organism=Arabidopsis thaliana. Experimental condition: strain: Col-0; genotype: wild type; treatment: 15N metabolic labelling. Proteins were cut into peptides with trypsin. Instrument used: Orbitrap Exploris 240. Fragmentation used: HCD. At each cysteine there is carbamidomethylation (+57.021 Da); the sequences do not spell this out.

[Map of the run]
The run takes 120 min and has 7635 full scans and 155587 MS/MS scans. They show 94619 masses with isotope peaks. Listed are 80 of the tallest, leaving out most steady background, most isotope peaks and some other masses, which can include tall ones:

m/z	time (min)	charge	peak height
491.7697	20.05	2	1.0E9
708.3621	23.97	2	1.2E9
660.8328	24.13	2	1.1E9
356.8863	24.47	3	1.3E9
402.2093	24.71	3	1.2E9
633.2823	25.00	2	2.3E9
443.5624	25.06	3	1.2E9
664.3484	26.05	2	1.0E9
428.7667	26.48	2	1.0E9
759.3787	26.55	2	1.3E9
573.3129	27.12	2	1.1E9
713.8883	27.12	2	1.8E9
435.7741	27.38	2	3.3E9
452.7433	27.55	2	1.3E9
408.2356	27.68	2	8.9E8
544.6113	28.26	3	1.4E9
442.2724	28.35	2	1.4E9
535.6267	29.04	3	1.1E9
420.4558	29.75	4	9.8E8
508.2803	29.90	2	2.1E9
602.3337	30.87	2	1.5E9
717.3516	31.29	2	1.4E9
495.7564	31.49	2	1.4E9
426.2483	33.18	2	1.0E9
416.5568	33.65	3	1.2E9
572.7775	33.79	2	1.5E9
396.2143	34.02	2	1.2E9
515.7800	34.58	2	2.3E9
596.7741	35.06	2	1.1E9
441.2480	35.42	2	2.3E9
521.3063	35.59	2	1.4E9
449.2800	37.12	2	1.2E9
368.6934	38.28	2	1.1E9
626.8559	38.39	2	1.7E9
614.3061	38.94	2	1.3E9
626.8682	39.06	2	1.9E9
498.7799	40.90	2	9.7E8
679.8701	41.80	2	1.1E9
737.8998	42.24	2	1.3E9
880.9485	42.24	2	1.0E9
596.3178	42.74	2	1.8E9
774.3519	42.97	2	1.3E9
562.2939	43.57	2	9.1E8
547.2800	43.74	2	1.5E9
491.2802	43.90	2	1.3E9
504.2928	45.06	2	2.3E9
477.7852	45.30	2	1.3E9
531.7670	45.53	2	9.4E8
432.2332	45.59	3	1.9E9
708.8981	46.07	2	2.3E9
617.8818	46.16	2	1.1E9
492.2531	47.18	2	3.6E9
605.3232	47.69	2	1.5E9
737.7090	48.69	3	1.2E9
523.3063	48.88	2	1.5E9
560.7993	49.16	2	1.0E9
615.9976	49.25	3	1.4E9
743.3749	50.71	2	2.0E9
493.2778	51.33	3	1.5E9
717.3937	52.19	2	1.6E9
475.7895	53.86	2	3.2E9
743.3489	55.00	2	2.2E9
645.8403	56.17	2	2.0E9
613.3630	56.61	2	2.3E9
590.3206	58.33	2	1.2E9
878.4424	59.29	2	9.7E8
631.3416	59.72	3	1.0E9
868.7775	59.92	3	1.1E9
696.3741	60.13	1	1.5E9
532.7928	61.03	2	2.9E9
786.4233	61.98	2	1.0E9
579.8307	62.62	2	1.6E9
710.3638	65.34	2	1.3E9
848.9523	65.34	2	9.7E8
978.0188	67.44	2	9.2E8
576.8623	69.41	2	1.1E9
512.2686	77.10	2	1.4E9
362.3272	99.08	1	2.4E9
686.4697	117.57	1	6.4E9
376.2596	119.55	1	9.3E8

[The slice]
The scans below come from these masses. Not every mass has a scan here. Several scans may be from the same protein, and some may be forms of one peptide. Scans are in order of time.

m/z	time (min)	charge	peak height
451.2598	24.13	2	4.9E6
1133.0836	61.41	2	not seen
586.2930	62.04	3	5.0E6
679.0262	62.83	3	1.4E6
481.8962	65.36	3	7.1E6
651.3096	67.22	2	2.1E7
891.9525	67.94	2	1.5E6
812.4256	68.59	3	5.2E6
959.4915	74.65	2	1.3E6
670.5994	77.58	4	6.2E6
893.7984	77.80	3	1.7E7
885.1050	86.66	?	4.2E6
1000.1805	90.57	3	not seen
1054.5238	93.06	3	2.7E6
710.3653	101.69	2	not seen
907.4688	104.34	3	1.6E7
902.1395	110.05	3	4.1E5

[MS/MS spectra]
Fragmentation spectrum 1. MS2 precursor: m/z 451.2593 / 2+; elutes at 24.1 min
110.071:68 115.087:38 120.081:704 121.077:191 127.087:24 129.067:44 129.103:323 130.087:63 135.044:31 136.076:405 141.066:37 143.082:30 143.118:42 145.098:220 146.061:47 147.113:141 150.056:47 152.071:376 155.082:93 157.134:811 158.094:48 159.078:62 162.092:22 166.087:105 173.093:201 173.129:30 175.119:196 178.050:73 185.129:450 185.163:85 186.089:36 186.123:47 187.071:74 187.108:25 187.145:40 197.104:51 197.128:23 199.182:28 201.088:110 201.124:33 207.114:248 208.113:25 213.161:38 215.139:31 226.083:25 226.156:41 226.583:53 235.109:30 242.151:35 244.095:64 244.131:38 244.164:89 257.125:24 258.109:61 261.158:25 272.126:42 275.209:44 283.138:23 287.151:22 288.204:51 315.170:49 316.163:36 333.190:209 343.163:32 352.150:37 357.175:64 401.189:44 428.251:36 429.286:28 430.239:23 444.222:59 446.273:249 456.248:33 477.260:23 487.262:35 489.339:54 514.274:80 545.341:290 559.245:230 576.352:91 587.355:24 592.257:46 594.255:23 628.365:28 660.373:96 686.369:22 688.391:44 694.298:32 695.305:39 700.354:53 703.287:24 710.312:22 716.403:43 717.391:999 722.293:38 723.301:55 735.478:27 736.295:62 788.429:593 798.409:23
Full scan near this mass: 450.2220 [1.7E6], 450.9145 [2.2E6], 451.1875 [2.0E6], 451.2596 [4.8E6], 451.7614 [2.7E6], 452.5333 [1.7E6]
Peptide: LAGDVIGTR
Certainty: confident, 99%
Other candidates: none close
Matched peaks: 175.119 (y1+), 333.190 (y3+), 446.273 (y4+), 545.341 (y5+), 660.373 (y6+), 717.391 (y7+), 788.429 (y8+), 185.129 (b2+), 242.151 (b3+), 357.175 (b4+), 456.248 (b5+), 158.094 (y1-NH3+), 316.163 (y3-NH3+), 157.134 (a2+), 428.251 (a5+), 244.095 (int. AGD), 272.126 (int. GDV), 343.163 (int. AGDV)

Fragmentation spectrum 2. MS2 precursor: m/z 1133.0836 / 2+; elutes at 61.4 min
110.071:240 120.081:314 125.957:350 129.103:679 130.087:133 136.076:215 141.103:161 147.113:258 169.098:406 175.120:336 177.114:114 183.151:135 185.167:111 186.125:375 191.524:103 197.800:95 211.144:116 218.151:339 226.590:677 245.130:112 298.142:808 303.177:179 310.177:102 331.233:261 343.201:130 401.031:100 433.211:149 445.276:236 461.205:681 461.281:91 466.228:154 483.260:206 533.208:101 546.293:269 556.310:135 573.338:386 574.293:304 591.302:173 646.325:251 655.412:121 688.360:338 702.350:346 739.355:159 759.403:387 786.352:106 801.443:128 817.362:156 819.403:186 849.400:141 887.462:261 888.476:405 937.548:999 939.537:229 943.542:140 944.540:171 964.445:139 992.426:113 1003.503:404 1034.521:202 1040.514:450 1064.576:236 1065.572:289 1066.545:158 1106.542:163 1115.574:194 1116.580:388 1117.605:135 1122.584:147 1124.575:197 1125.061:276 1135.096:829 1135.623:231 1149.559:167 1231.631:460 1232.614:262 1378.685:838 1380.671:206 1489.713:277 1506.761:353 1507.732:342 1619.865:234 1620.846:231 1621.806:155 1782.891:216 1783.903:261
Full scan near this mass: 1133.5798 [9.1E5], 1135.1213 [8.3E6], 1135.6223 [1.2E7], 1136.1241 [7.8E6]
Peptide: GKPAEYLQFDLDSLDQNLAK
Certainty: tentative, 50%
Other candidates: GKPAEYLQFDIDSLDQNLAK, tentative, 50%
I/L variants: identical fragment masses.
Matched peaks (first sequence): 147.113 (y1+), 218.151 (y2+), 331.233 (y3+), 445.276 (y4+), 573.338 (y5+), 688.360 (y6+), 801.443 (y7+), 888.476 (y8+), 1003.503 (y9+), 1116.580 (y10+), 1231.631 (y11+), 1378.685 (y12+), 1506.761 (y13+), 1782.891 (y15+), 1040.514 (y18++), 186.125 (b2+), 483.260 (b5+), 646.325 (b6+), 759.403 (b7+), 887.462 (b8+), 1034.521 (b9+), 1149.559 (b10+), 129.103 (y1-H2O+), 130.087 (y1-NH3+), 556.310 (y5-NH3+), 1489.713 (y13-NH3+), 169.098 (b2-NH3+), 466.228 (b5-NH3+), 1124.575 (precursor-NH3++), 298.142 (int. PAE), 461.205 (int. PAEY), 702.350 (int. PAEYLQ), 120.081 (immonium F), 136.076 (immonium Y), 1783.903 (y15+ iso1)

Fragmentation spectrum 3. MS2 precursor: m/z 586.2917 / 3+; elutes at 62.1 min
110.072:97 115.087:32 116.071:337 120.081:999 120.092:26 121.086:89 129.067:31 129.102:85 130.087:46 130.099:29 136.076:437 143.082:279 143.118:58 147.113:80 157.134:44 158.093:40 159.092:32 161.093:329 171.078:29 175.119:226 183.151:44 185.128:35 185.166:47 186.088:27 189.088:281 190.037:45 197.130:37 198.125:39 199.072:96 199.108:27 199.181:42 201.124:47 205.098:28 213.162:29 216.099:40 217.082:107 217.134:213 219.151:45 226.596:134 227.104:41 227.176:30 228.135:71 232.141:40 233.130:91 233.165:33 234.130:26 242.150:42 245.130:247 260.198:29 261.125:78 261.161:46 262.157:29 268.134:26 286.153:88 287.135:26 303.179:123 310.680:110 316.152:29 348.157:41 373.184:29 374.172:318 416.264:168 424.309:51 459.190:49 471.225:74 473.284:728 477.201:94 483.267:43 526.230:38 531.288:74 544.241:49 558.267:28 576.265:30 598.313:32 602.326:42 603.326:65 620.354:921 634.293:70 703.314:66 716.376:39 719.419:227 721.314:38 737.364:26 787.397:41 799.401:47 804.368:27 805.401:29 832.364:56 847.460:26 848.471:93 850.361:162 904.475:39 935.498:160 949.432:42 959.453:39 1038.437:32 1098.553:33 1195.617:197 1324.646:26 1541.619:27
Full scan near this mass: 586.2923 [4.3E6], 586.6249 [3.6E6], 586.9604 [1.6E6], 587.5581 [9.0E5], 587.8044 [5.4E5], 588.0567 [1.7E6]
Peptide: STPFQ[+0.9840]PYSEVFGIQR
Certainty: tentative, 50%
Other candidates: STPFQ[+0.9840]PYSEVFGLQR, tentative, 50%
I/L variants: identical fragment masses.
Matched peaks (first sequence): 175.119 (y1+), 303.179 (y2+), 416.264 (y3+), 473.284 (y4+), 620.354 (y5+), 310.680 (y5++), 719.419 (y6+), 848.471 (y7+), 935.498 (y8+), 1098.553 (y9+), 1195.617 (y10+), 598.313 (y10++), 1324.646 (y11+), 189.088 (b2+), 1038.437 (b9+), 158.093 (y1-NH3+), 286.153 (y2-NH3+), 603.326 (y5-NH3+), 171.078 (b2-H2O+), 268.134 (b3-H2O+), 544.241 (b5-H2O+), 804.368 (b7-H2O+), 161.093 (a2+), 199.072 (int. SE-H2O), 199.108 (int. TP), 205.098 (int. FG), 217.082 (int. SE), 217.134 (int. PF-CO), 227.104 (int. Q[+0.9840]P), 233.130 (int. PY-CO), 242.150 (int. IQ), 245.130 (int. PF), 261.125 (int. PY), 316.152 (int. SEV), 348.157 (int. PYS), 374.172 (int. PFQ[+0.9840]), 471.225 (int. PFQ[+0.9840]P), 477.201 (int. Q[+0.9840]PYS), 576.265 (int. PYSEV), 634.293 (int. PFQ[+0.9840]PY), 120.081 (immonium F), 136.076 (immonium Y)

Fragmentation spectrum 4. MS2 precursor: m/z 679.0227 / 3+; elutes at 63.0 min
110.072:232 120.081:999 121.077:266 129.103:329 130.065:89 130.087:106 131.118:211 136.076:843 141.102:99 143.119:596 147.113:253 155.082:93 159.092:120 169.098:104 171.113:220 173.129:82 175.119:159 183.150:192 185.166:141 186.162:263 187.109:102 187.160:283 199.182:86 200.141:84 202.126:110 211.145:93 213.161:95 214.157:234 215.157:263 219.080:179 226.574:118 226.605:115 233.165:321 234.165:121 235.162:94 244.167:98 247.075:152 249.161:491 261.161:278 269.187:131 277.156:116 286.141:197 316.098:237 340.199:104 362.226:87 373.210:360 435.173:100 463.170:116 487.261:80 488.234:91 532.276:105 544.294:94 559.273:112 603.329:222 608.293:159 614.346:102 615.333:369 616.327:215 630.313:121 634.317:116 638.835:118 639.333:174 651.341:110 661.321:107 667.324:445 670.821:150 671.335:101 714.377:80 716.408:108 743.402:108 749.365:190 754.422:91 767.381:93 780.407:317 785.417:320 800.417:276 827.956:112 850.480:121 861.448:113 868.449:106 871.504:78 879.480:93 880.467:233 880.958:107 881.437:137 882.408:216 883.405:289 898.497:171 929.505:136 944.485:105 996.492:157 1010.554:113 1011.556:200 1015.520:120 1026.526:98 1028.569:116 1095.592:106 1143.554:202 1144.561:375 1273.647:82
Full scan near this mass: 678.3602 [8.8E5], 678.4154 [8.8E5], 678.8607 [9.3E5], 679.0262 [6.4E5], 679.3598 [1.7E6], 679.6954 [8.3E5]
Peptide: LYPGGKFFDPLGLAADPEK
Certainty: confident, 99%
Other candidates: none close
Matched peaks: 147.113 (y1+), 373.210 (y3+), 187.109 (y3++), 488.234 (y4+), 559.273 (y5+), 630.313 (y6+), 743.402 (y7+), 800.417 (y8+), 1010.554 (y10+), 277.156 (b2+), 880.467 (b17++), 129.103 (y1-H2O+), 130.087 (y1-NH3+), 130.065 (y2-NH3++), 249.161 (a2+), 340.199 (int. PGGK), 120.081 (immonium F), 136.076 (immonium Y)

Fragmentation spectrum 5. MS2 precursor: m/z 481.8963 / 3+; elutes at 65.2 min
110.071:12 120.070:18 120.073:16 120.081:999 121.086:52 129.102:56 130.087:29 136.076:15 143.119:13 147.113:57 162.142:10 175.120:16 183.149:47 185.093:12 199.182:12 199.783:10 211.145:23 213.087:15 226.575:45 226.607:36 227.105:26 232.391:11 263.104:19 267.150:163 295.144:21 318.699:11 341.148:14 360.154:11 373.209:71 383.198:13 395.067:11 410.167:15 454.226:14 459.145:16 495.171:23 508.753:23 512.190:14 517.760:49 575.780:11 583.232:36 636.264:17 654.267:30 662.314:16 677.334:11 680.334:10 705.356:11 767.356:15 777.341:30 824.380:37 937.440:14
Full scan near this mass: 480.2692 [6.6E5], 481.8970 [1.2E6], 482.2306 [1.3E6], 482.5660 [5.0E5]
Peptide: FFDPLGLAADPEK with an aluminium ion in place of three protons (+23.958 Da); the site is not settled
Certainty: fairly confident, 90%
Other candidates: none close
Matched peaks: 147.113 (y1+), 373.209 (y3+), 512.190 (y4+), 583.232 (y5+), 654.267 (y6+), 767.356 (y7+), 824.380 (y8+), 517.760 (y10++), 295.144 (b2+), 410.167 (b3+), 677.334 (b6+), 129.102 (y1-H2O+), 130.087 (y1-NH3+), 495.171 (y4-NH3+), 636.264 (y6-H2O+), 508.753 (y10-H2O++), 267.150 (a2+), 183.149 (int. PL-CO), 185.093 (int. DP-CO), 211.145 (int. PL), 213.087 (int. DP), 227.105 (int. PE), 263.104 (int. FD), 360.154 (int. FDP), 120.081 (immonium F), 121.086 (immonium F iso1)

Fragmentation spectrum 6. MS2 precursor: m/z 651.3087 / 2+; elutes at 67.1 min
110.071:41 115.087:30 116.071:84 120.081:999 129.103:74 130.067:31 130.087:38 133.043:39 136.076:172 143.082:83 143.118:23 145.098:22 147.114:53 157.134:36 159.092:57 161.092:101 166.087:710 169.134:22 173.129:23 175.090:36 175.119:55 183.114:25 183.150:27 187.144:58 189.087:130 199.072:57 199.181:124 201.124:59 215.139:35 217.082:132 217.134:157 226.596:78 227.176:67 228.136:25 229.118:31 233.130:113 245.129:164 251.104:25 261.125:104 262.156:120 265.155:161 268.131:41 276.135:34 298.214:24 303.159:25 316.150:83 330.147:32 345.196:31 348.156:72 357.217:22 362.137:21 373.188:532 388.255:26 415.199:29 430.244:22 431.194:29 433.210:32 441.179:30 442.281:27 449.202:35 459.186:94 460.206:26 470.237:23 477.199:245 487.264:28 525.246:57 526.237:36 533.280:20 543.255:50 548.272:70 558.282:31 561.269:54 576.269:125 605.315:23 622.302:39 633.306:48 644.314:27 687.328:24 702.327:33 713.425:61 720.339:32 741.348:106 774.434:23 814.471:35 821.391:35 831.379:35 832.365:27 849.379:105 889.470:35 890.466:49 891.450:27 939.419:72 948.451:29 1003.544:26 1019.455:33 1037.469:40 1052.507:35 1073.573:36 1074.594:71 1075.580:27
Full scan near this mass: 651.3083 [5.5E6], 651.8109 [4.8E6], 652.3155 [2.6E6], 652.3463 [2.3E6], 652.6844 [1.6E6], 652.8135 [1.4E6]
Peptide: STPFQPYSEVF
Certainty: confident, 99%
Other candidates: none close
Matched peaks: 166.087 (y1+), 265.155 (y2+), 741.348 (y6+), 189.087 (b2+), 433.210 (b4+), 561.269 (b5+), 821.391 (b7+), 1037.469 (b9+), 268.131 (b3-H2O+), 415.199 (b4-H2O+), 543.255 (b5-H2O+), 1019.455 (b9-H2O+), 161.092 (a2+), 316.150 (int. SEV), 330.147 (int. PYS-H2O), 348.156 (int. PYS), 373.188 (int. PFQ), 477.199 (int. PYSE), 576.269 (int. PYSEV), 633.306 (int. PFQPY), 720.339 (int. PFQPYS), 120.081 (immonium F), 136.076 (immonium Y)

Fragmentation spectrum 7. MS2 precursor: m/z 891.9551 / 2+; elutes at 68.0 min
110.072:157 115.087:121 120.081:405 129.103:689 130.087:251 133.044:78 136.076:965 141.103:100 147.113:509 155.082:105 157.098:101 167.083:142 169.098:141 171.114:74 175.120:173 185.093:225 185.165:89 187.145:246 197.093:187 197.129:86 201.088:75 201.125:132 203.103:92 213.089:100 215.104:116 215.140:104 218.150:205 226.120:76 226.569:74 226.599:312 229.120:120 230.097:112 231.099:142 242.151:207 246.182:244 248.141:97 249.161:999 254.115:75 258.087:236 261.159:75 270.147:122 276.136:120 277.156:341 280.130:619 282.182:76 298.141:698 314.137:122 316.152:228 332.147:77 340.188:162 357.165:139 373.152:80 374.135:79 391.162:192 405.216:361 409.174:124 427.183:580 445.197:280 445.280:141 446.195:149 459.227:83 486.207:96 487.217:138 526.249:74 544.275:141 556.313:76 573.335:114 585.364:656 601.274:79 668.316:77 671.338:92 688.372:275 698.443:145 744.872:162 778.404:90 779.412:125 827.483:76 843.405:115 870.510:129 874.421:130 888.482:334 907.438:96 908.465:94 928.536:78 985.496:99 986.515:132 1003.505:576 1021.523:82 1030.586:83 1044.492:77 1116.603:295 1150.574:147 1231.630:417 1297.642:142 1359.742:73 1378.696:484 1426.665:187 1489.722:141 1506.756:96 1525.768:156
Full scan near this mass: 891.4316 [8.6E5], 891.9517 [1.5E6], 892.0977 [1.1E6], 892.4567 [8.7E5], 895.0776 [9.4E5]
Peptide: YLQFDLDSLDQNLAK
Certainty: tentative, 50%
Other candidates: YLQFDIDSLDQNLAK, tentative, 50%
I/L variants: identical fragment masses.
Matched peaks (first sequence): 147.113 (y1+), 218.150 (y2+), 445.280 (y4+), 573.335 (y5+), 688.372 (y6+), 888.482 (y8+), 1003.505 (y9+), 1116.603 (y10+), 1231.630 (y11+), 1378.696 (y12+), 1506.756 (y13+), 277.156 (b2+), 405.216 (b3+), 129.103 (y1-H2O+), 130.087 (y1-NH3+), 201.125 (y2-NH3+), 556.313 (y5-NH3+), 671.338 (y6-NH3+), 985.496 (y9-H2O+), 1489.722 (y13-NH3+), 744.872 (y13-H2O++), 249.161 (a2+), 298.141 (int. LDS-H2O), 316.152 (int. LDS), 391.162 (int. QFD), 120.081 (immonium F), 136.076 (immonium Y)

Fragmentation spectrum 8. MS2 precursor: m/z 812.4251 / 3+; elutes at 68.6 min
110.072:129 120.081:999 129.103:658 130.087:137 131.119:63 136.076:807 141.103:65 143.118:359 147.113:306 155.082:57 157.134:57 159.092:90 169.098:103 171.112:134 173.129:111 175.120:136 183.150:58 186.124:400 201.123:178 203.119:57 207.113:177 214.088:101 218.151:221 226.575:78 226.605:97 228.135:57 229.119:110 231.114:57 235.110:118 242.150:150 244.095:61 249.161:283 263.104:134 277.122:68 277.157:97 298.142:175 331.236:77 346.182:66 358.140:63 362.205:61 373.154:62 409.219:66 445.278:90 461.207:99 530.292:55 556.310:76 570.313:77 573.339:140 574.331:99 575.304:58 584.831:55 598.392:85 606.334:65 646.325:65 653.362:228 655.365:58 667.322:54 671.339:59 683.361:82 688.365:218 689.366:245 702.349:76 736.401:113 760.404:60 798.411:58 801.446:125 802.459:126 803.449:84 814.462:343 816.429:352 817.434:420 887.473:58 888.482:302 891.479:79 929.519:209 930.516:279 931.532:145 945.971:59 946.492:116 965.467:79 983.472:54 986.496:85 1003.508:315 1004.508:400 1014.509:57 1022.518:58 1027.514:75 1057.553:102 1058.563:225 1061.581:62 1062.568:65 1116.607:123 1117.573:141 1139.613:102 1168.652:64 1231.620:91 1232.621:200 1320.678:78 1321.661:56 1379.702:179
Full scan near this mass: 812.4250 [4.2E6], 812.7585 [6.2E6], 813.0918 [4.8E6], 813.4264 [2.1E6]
Peptide: GLGKPAEYLQFDLDSLDQNLAK
Certainty: tentative, 50%
Other candidates: GLGKPAEYLQFDIDSLDQNLAK, tentative, 50%
I/L variants: identical fragment masses.
Matched peaks (first sequence): 147.113 (y1+), 218.151 (y2+), 331.236 (y3+), 445.278 (y4+), 573.339 (y5+), 688.365 (y6+), 801.446 (y7+), 888.482 (y8+), 1003.508 (y9+), 1116.607 (y10+), 1231.620 (y11+), 171.112 (b2+), 228.135 (b3+), 653.362 (b7+), 816.429 (b8+), 929.519 (b9+), 129.103 (y1-H2O+), 130.087 (y1-NH3+), 201.123 (y2-NH3+), 556.310 (y5-NH3+), 671.339 (y6-NH3+), 983.472 (y17-NH3++), 798.411 (b8-H2O+), 143.118 (a2+), 298.142 (int. PAE), 358.140 (int. DQN), 461.207 (int. PAEY), 702.349 (int. PAEYLQ), 120.081 (immonium F), 136.076 (immonium Y)

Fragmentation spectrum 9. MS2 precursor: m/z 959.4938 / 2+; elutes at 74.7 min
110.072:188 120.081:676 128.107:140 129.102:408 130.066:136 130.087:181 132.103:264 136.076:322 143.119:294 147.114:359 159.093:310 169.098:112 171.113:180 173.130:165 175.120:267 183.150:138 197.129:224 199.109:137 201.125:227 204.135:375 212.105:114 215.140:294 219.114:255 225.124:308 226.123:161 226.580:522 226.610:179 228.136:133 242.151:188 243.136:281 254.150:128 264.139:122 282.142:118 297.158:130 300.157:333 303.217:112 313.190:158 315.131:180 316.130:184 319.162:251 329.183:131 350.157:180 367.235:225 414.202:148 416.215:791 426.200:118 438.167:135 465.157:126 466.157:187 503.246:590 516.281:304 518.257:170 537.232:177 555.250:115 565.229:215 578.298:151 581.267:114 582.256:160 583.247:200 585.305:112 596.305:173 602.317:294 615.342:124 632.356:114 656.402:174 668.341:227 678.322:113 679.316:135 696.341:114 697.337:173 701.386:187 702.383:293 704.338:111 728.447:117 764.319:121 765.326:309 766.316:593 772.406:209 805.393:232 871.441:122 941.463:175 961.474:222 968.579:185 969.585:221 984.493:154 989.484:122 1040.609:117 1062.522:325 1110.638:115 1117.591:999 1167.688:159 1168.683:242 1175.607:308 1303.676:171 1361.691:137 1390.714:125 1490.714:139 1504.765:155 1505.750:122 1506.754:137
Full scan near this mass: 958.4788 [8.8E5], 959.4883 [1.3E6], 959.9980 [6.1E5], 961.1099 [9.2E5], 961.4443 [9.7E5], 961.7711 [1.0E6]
Peptide: GALSVEWLTGVTWQDAGK
Certainty: fairly confident, 90%
Other candidates: none close
Matched peaks: 147.114 (y1+), 204.135 (y2+), 518.257 (y5+), 704.338 (y6+), 805.393 (y7+), 961.474 (y9+), 1062.522 (y10+), 1175.607 (y11+), 1361.691 (y12+), 1490.714 (y13+), 242.151 (b3+), 329.183 (b4+), 129.102 (y1-H2O+), 130.087 (y1-NH3+), 159.093 (immonium W)

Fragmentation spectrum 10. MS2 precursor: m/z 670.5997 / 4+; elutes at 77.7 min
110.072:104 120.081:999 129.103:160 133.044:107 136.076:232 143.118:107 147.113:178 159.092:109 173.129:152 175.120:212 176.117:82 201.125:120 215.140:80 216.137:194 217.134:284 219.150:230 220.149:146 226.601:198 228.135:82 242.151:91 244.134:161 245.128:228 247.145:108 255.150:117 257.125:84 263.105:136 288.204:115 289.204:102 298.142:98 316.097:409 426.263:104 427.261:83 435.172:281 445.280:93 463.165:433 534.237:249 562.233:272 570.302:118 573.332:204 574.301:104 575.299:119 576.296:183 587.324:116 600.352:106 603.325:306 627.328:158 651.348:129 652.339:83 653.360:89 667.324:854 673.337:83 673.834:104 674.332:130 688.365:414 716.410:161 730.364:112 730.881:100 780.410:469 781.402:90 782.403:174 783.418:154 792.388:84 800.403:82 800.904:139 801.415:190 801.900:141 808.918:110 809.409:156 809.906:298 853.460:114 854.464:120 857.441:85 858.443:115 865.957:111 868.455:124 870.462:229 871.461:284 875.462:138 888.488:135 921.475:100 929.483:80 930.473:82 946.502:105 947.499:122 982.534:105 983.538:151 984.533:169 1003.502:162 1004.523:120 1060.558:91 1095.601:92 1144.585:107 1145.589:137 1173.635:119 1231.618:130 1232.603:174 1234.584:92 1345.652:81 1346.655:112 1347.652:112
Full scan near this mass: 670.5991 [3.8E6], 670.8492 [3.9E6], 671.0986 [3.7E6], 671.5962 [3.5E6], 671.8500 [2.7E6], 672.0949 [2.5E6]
Peptide: PFGLGKPAEYLQFDLDSLDQNLAK
Certainty: tentative, 50%
Other candidates: PFGLGKPAEYLQFDIDSLDQNLAK, tentative, 50%
I/L variants: identical fragment masses.
Matched peaks (first sequence): 147.113 (y1+), 445.280 (y4+), 573.332 (y5+), 688.365 (y6+), 888.488 (y8+), 1003.502 (y9+), 1231.618 (y11+), 245.128 (b2+), 600.352 (b6+), 1060.558 (b10+), 1173.635 (b11+), 587.324 (b11++), 651.348 (b12++), 782.403 (b14++), 129.103 (y1-H2O+), 201.125 (y2-NH3+), 870.462 (y8-H2O+), 871.461 (y8-NH3+), 801.415 (y14-H2O++), 801.900 (y14-NH3++), 217.134 (a2+), 228.135 (int. GLG), 298.142 (int. PAE), 120.081 (immonium F), 136.076 (immonium Y)

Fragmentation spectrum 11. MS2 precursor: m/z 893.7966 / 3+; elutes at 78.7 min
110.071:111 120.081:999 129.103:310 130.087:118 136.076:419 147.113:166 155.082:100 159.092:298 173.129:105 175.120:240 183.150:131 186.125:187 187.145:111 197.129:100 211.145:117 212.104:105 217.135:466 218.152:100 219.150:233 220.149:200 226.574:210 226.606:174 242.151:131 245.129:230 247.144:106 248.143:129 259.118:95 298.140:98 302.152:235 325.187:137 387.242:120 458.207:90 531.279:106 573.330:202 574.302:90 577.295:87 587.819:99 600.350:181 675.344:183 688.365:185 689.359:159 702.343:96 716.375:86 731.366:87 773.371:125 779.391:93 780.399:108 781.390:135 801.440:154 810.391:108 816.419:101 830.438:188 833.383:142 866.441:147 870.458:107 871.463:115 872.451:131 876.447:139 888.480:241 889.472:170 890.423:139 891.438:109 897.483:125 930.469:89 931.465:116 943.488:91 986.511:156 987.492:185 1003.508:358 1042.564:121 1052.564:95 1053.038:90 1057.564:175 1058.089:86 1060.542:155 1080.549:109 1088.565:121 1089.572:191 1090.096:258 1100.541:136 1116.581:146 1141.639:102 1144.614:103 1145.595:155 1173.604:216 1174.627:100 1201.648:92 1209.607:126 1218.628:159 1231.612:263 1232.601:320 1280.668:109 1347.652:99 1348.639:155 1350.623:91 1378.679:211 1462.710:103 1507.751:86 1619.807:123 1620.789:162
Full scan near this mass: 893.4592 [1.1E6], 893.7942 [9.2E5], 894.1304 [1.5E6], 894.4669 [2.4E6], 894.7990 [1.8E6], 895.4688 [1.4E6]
Peptide: PFGLGKPAEYLQFDLDSLDQNLAK
Certainty: tentative, 50%
Other candidates: PFGLGKPAEYLQFDIDSLDQNLAK, tentative, 50%
I/L variants: identical fragment masses.
Matched peaks (first sequence): 147.113 (y1+), 218.152 (y2+), 573.330 (y5+), 688.365 (y6+), 801.440 (y7+), 888.480 (y8+), 1003.508 (y9+), 1116.581 (y10+), 1231.612 (y11+), 1378.679 (y12+), 1619.807 (y14+), 245.129 (b2+), 302.152 (b3+), 600.350 (b6+), 897.483 (b9+), 1060.542 (b10+), 129.103 (y1-H2O+), 130.087 (y1-NH3+), 870.458 (y8-H2O+), 871.463 (y8-NH3+), 1209.607 (y22-NH3++), 716.375 (b13-NH3++), 830.438 (b15-NH3++), 931.465 (b17-NH3++), 987.492 (b18-H2O++), 217.135 (a2+), 298.140 (int. PAE), 702.343 (int. PAEYLQ), 120.081 (immonium F), 136.076 (immonium Y)

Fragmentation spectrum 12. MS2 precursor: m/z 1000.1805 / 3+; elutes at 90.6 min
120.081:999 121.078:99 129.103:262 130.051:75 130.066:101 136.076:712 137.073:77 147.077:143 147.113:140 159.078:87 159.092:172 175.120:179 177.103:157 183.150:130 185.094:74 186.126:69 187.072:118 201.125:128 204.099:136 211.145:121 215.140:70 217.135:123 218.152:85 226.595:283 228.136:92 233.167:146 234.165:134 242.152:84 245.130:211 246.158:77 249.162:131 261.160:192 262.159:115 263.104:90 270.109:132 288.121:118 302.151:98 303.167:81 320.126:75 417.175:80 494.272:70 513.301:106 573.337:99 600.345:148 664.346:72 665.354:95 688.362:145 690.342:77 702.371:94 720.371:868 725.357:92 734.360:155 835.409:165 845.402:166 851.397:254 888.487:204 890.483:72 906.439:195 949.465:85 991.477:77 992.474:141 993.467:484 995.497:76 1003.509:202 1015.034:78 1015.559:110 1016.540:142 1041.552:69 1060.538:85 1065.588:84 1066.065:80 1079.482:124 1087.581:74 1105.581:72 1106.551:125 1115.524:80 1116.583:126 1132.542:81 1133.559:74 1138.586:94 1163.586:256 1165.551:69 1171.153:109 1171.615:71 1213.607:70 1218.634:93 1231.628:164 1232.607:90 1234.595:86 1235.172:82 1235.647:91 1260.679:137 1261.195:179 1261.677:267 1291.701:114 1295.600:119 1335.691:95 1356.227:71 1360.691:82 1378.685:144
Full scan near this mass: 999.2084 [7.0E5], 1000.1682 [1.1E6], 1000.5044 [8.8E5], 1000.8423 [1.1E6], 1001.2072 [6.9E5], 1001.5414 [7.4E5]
Peptide: GFDPFGLGKPAEYLQFDLDSLDQNLAK
Certainty: tentative, 50%
Other candidates: GFDPFGLGKPAEYLQFDIDSLDQNLAK, tentative, 50%
I/L variants: identical fragment masses.
Matched peaks (first sequence): 147.113 (y1+), 218.152 (y2+), 573.337 (y5+), 688.362 (y6+), 888.487 (y8+), 1003.509 (y9+), 1116.583 (y10+), 1231.628 (y11+), 1378.685 (y12+), 320.126 (b3+), 417.175 (b4+), 734.360 (b7+), 690.342 (b13++), 129.103 (y1-H2O+), 201.125 (y2-NH3+), 1213.607 (y11-H2O+), 1360.691 (y12-H2O+), 177.103 (a2+), 228.136 (int. GLG), 302.151 (int. PFG), 120.081 (immonium F), 136.076 (immonium Y)

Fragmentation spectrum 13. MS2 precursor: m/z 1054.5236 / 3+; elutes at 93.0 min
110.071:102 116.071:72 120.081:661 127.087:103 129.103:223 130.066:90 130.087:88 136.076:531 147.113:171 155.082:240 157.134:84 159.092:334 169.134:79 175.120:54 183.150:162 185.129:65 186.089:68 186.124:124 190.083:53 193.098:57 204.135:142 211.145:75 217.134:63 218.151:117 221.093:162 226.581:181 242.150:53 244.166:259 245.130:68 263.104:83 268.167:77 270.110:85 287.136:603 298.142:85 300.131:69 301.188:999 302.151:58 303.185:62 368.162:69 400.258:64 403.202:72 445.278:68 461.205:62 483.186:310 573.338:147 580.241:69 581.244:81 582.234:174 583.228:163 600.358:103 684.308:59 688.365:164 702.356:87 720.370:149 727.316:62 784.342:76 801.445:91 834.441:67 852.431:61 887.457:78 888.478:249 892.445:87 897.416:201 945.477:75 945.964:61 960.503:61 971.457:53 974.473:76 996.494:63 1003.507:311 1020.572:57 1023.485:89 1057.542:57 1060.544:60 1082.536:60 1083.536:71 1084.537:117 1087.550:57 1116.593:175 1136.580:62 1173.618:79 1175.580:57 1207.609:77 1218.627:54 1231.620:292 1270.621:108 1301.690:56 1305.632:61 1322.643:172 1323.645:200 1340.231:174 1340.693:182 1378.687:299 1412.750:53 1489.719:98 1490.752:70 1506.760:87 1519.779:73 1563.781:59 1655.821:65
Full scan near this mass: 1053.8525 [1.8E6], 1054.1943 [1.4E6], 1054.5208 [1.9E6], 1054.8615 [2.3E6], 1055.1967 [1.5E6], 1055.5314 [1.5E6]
Peptide: YGFDPFGLGKPAEYLQFDLDSLDQNLAK
Certainty: tentative, 50%
Other candidates: YGFDPFGLGKPAEYLQFDIDSLDQNLAK, tentative, 50%
I/L variants: identical fragment masses.
Matched peaks (first sequence): 147.113 (y1+), 218.151 (y2+), 445.278 (y4+), 573.338 (y5+), 688.365 (y6+), 801.445 (y7+), 888.478 (y8+), 1003.507 (y9+), 1116.593 (y10+), 1231.620 (y11+), 1378.687 (y12+), 1506.760 (y13+), 221.093 (b2+), 368.162 (b3+), 483.186 (b4+), 580.241 (b5+), 727.316 (b6+), 784.342 (b7+), 897.416 (b8+), 1082.536 (b10+), 1655.821 (b15+), 892.445 (b16++), 1023.485 (b18++), 129.103 (y1-H2O+), 130.087 (y1-NH3+), 1489.719 (y13-NH3+), 1490.752 (y27-H2O++), 193.098 (a2+), 298.142 (int. PAE), 302.151 (int. PFG), 461.205 (int. PAEY), 120.081 (immonium F), 136.076 (immonium Y), 1083.536 (b10+ iso1)

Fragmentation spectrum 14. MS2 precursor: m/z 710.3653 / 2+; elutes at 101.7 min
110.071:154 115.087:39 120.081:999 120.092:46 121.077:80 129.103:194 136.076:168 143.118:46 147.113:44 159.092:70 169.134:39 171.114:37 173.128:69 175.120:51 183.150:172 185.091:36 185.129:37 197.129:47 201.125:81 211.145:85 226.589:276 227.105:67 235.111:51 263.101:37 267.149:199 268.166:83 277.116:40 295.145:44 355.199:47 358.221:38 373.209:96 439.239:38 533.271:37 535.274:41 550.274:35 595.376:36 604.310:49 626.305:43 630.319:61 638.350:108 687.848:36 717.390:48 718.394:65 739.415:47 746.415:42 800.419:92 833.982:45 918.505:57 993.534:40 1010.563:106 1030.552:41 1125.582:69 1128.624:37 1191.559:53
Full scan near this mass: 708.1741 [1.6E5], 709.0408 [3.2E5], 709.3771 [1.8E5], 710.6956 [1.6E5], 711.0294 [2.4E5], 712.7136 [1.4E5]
Relative to scan 5, the neutral mass is about 23.95 Da lighter. Recurring here: scan 5's b2+, y1+ and y3+. Moved by the same mass: that scan's y8+ to 800.419.
Peptide: FFDPLGLAADPEK
Certainty: confident, 99%
Other candidates: none close
Matched peaks: 147.113 (y1+), 373.209 (y3+), 800.419 (y8+), 1010.563 (y10+), 1125.582 (y11+), 295.145 (b2+), 129.103 (y1-H2O+), 355.199 (y3-H2O+), 993.534 (y10-NH3+), 267.149 (a2+), 268.166 (int. PLG), 120.081 (immonium F)

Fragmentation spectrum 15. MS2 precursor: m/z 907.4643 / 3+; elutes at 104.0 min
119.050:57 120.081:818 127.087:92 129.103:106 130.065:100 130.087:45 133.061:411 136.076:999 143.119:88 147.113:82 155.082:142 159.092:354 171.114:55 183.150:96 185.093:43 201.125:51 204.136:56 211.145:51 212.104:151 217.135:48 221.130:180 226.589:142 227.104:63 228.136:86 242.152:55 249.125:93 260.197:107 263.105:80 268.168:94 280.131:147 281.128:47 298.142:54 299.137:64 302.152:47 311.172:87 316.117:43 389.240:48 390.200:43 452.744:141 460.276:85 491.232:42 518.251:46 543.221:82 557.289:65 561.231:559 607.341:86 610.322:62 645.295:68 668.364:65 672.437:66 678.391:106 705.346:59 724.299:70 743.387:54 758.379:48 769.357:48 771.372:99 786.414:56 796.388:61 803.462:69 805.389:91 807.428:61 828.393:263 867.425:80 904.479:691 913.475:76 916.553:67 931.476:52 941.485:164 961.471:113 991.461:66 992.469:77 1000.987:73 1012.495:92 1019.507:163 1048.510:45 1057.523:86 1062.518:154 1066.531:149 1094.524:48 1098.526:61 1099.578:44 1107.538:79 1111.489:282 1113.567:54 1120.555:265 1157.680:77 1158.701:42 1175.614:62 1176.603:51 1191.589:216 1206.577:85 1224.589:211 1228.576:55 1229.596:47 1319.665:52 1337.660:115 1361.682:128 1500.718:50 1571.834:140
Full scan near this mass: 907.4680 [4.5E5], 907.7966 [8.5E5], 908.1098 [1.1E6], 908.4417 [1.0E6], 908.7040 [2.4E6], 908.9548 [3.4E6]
Compared with scan 9, the neutral mass is about 802.40 Da heavier. Recurring here: scan 9's y1+, y2+, y7+, y9+, y10+, y11+ and y12+.
Peptide: WAM[+15.9949]LATLGALSVEWLTGVTWQDAGK
Certainty: fairly confident, 90%
Other candidates: none close
Matched peaks: 147.113 (y1+), 204.136 (y2+), 390.200 (y4+), 805.389 (y7+), 961.471 (y9+), 1062.518 (y10+), 1175.614 (y11+), 1361.682 (y12+), 518.251 (b4+), 931.476 (b9+), 129.103 (y1-H2O+), 130.087 (y1-NH3+), 913.475 (b9-H2O+), 159.092 (immonium W)

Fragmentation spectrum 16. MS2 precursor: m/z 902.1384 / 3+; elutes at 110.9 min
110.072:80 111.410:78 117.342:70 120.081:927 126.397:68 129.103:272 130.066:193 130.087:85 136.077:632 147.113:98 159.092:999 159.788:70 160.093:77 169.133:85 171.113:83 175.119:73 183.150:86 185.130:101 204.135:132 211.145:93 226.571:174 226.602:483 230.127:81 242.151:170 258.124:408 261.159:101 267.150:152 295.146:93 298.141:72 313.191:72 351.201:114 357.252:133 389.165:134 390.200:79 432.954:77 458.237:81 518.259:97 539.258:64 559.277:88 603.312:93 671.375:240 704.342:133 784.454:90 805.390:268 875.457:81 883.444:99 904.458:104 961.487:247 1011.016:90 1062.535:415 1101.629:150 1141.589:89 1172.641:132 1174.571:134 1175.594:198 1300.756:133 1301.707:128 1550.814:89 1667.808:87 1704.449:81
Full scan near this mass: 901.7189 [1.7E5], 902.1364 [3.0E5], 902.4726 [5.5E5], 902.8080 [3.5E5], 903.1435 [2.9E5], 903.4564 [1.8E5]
Relative to scan 15, this peptide measures about 15.98 Da lighter. Recurring here: scan 15's y1+, y2+, y4+, y7+, y9+, y10+ and y11+.
Peptide: WAMLATLGALSVEWLTGVTWQDAGK
Certainty: confident, 99%
Other candidates: none close
Matched peaks: 147.113 (y1+), 204.135 (y2+), 390.200 (y4+), 518.259 (y5+), 704.342 (y6+), 805.390 (y7+), 904.458 (y8+), 961.487 (y9+), 1062.535 (y10+), 1175.594 (y11+), 258.124 (b2+), 389.165 (b3+), 129.103 (y1-H2O+), 130.087 (y1-NH3+), 230.127 (a2+), 242.151 (int. LGA), 159.092 (immonium W), 160.093 (immonium W iso1)

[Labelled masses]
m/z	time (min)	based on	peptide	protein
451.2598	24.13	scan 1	LAGDVIGTR	LHCB4.1
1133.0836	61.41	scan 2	GKPAEYLQFDLDSLDQNLAK (I or L uncertain)	LHCB4.1 (or a close relative)
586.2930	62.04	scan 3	STPFQ[+0.9840]PYSEVFGIQR (I or L uncertain)	LHCB4.1 (or a close relative)
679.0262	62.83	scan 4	LYPGGKFFDPLGLAADPEK	LHCB4.1
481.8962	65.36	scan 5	FFDPLGLAADPEK with an aluminium ion in place of three protons (+23.958 Da); the site is not settled	LHCB4.1
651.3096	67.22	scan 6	STPFQPYSEVF	LHCB4.1 (or a close relative)
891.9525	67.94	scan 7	YLQFDLDSLDQNLAK (I or L uncertain)	LHCB4.1 (or a close relative)
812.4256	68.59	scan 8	GLGKPAEYLQFDLDSLDQNLAK (I or L uncertain)	LHCB4.1 (or a close relative)
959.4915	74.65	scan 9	GALSVEWLTGVTWQDAGK	LHCB4.1
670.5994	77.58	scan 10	PFGLGKPAEYLQFDLDSLDQNLAK (I or L uncertain)	LHCB4.1 (or a close relative)
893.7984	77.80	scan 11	PFGLGKPAEYLQFDLDSLDQNLAK (I or L uncertain)	LHCB4.1 (or a close relative)
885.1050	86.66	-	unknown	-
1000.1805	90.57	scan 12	GFDPFGLGKPAEYLQFDLDSLDQNLAK (I or L uncertain)	LHCB4.1 (or a close relative)
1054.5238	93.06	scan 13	YGFDPFGLGKPAEYLQFDLDSLDQNLAK (I or L uncertain)	LHCB4.1 (or a close relative)
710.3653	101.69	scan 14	FFDPLGLAADPEK	LHCB4.1
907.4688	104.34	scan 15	WAM[+15.9949]LATLGALSVEWLTGVTWQDAGK	LHCB4.1
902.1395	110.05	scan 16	WAMLATLGALSVEWLTGVTWQDAGK	LHCB4.1

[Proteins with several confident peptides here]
- Scans 1, 2, 3, 4, 5, 6, 7, 8, 9, 10, 11, 12, 13, 14, 15 and 16: 13 peptides of Chlorophyll a-b binding protein CP29.1, chloroplastic (LHCB4.1, Q07473). These scans cover residues 76-103, 105-113, 121-135, 146-170 and 216-234 of its 290 residues. 8 of the peptides could also come from a close relative.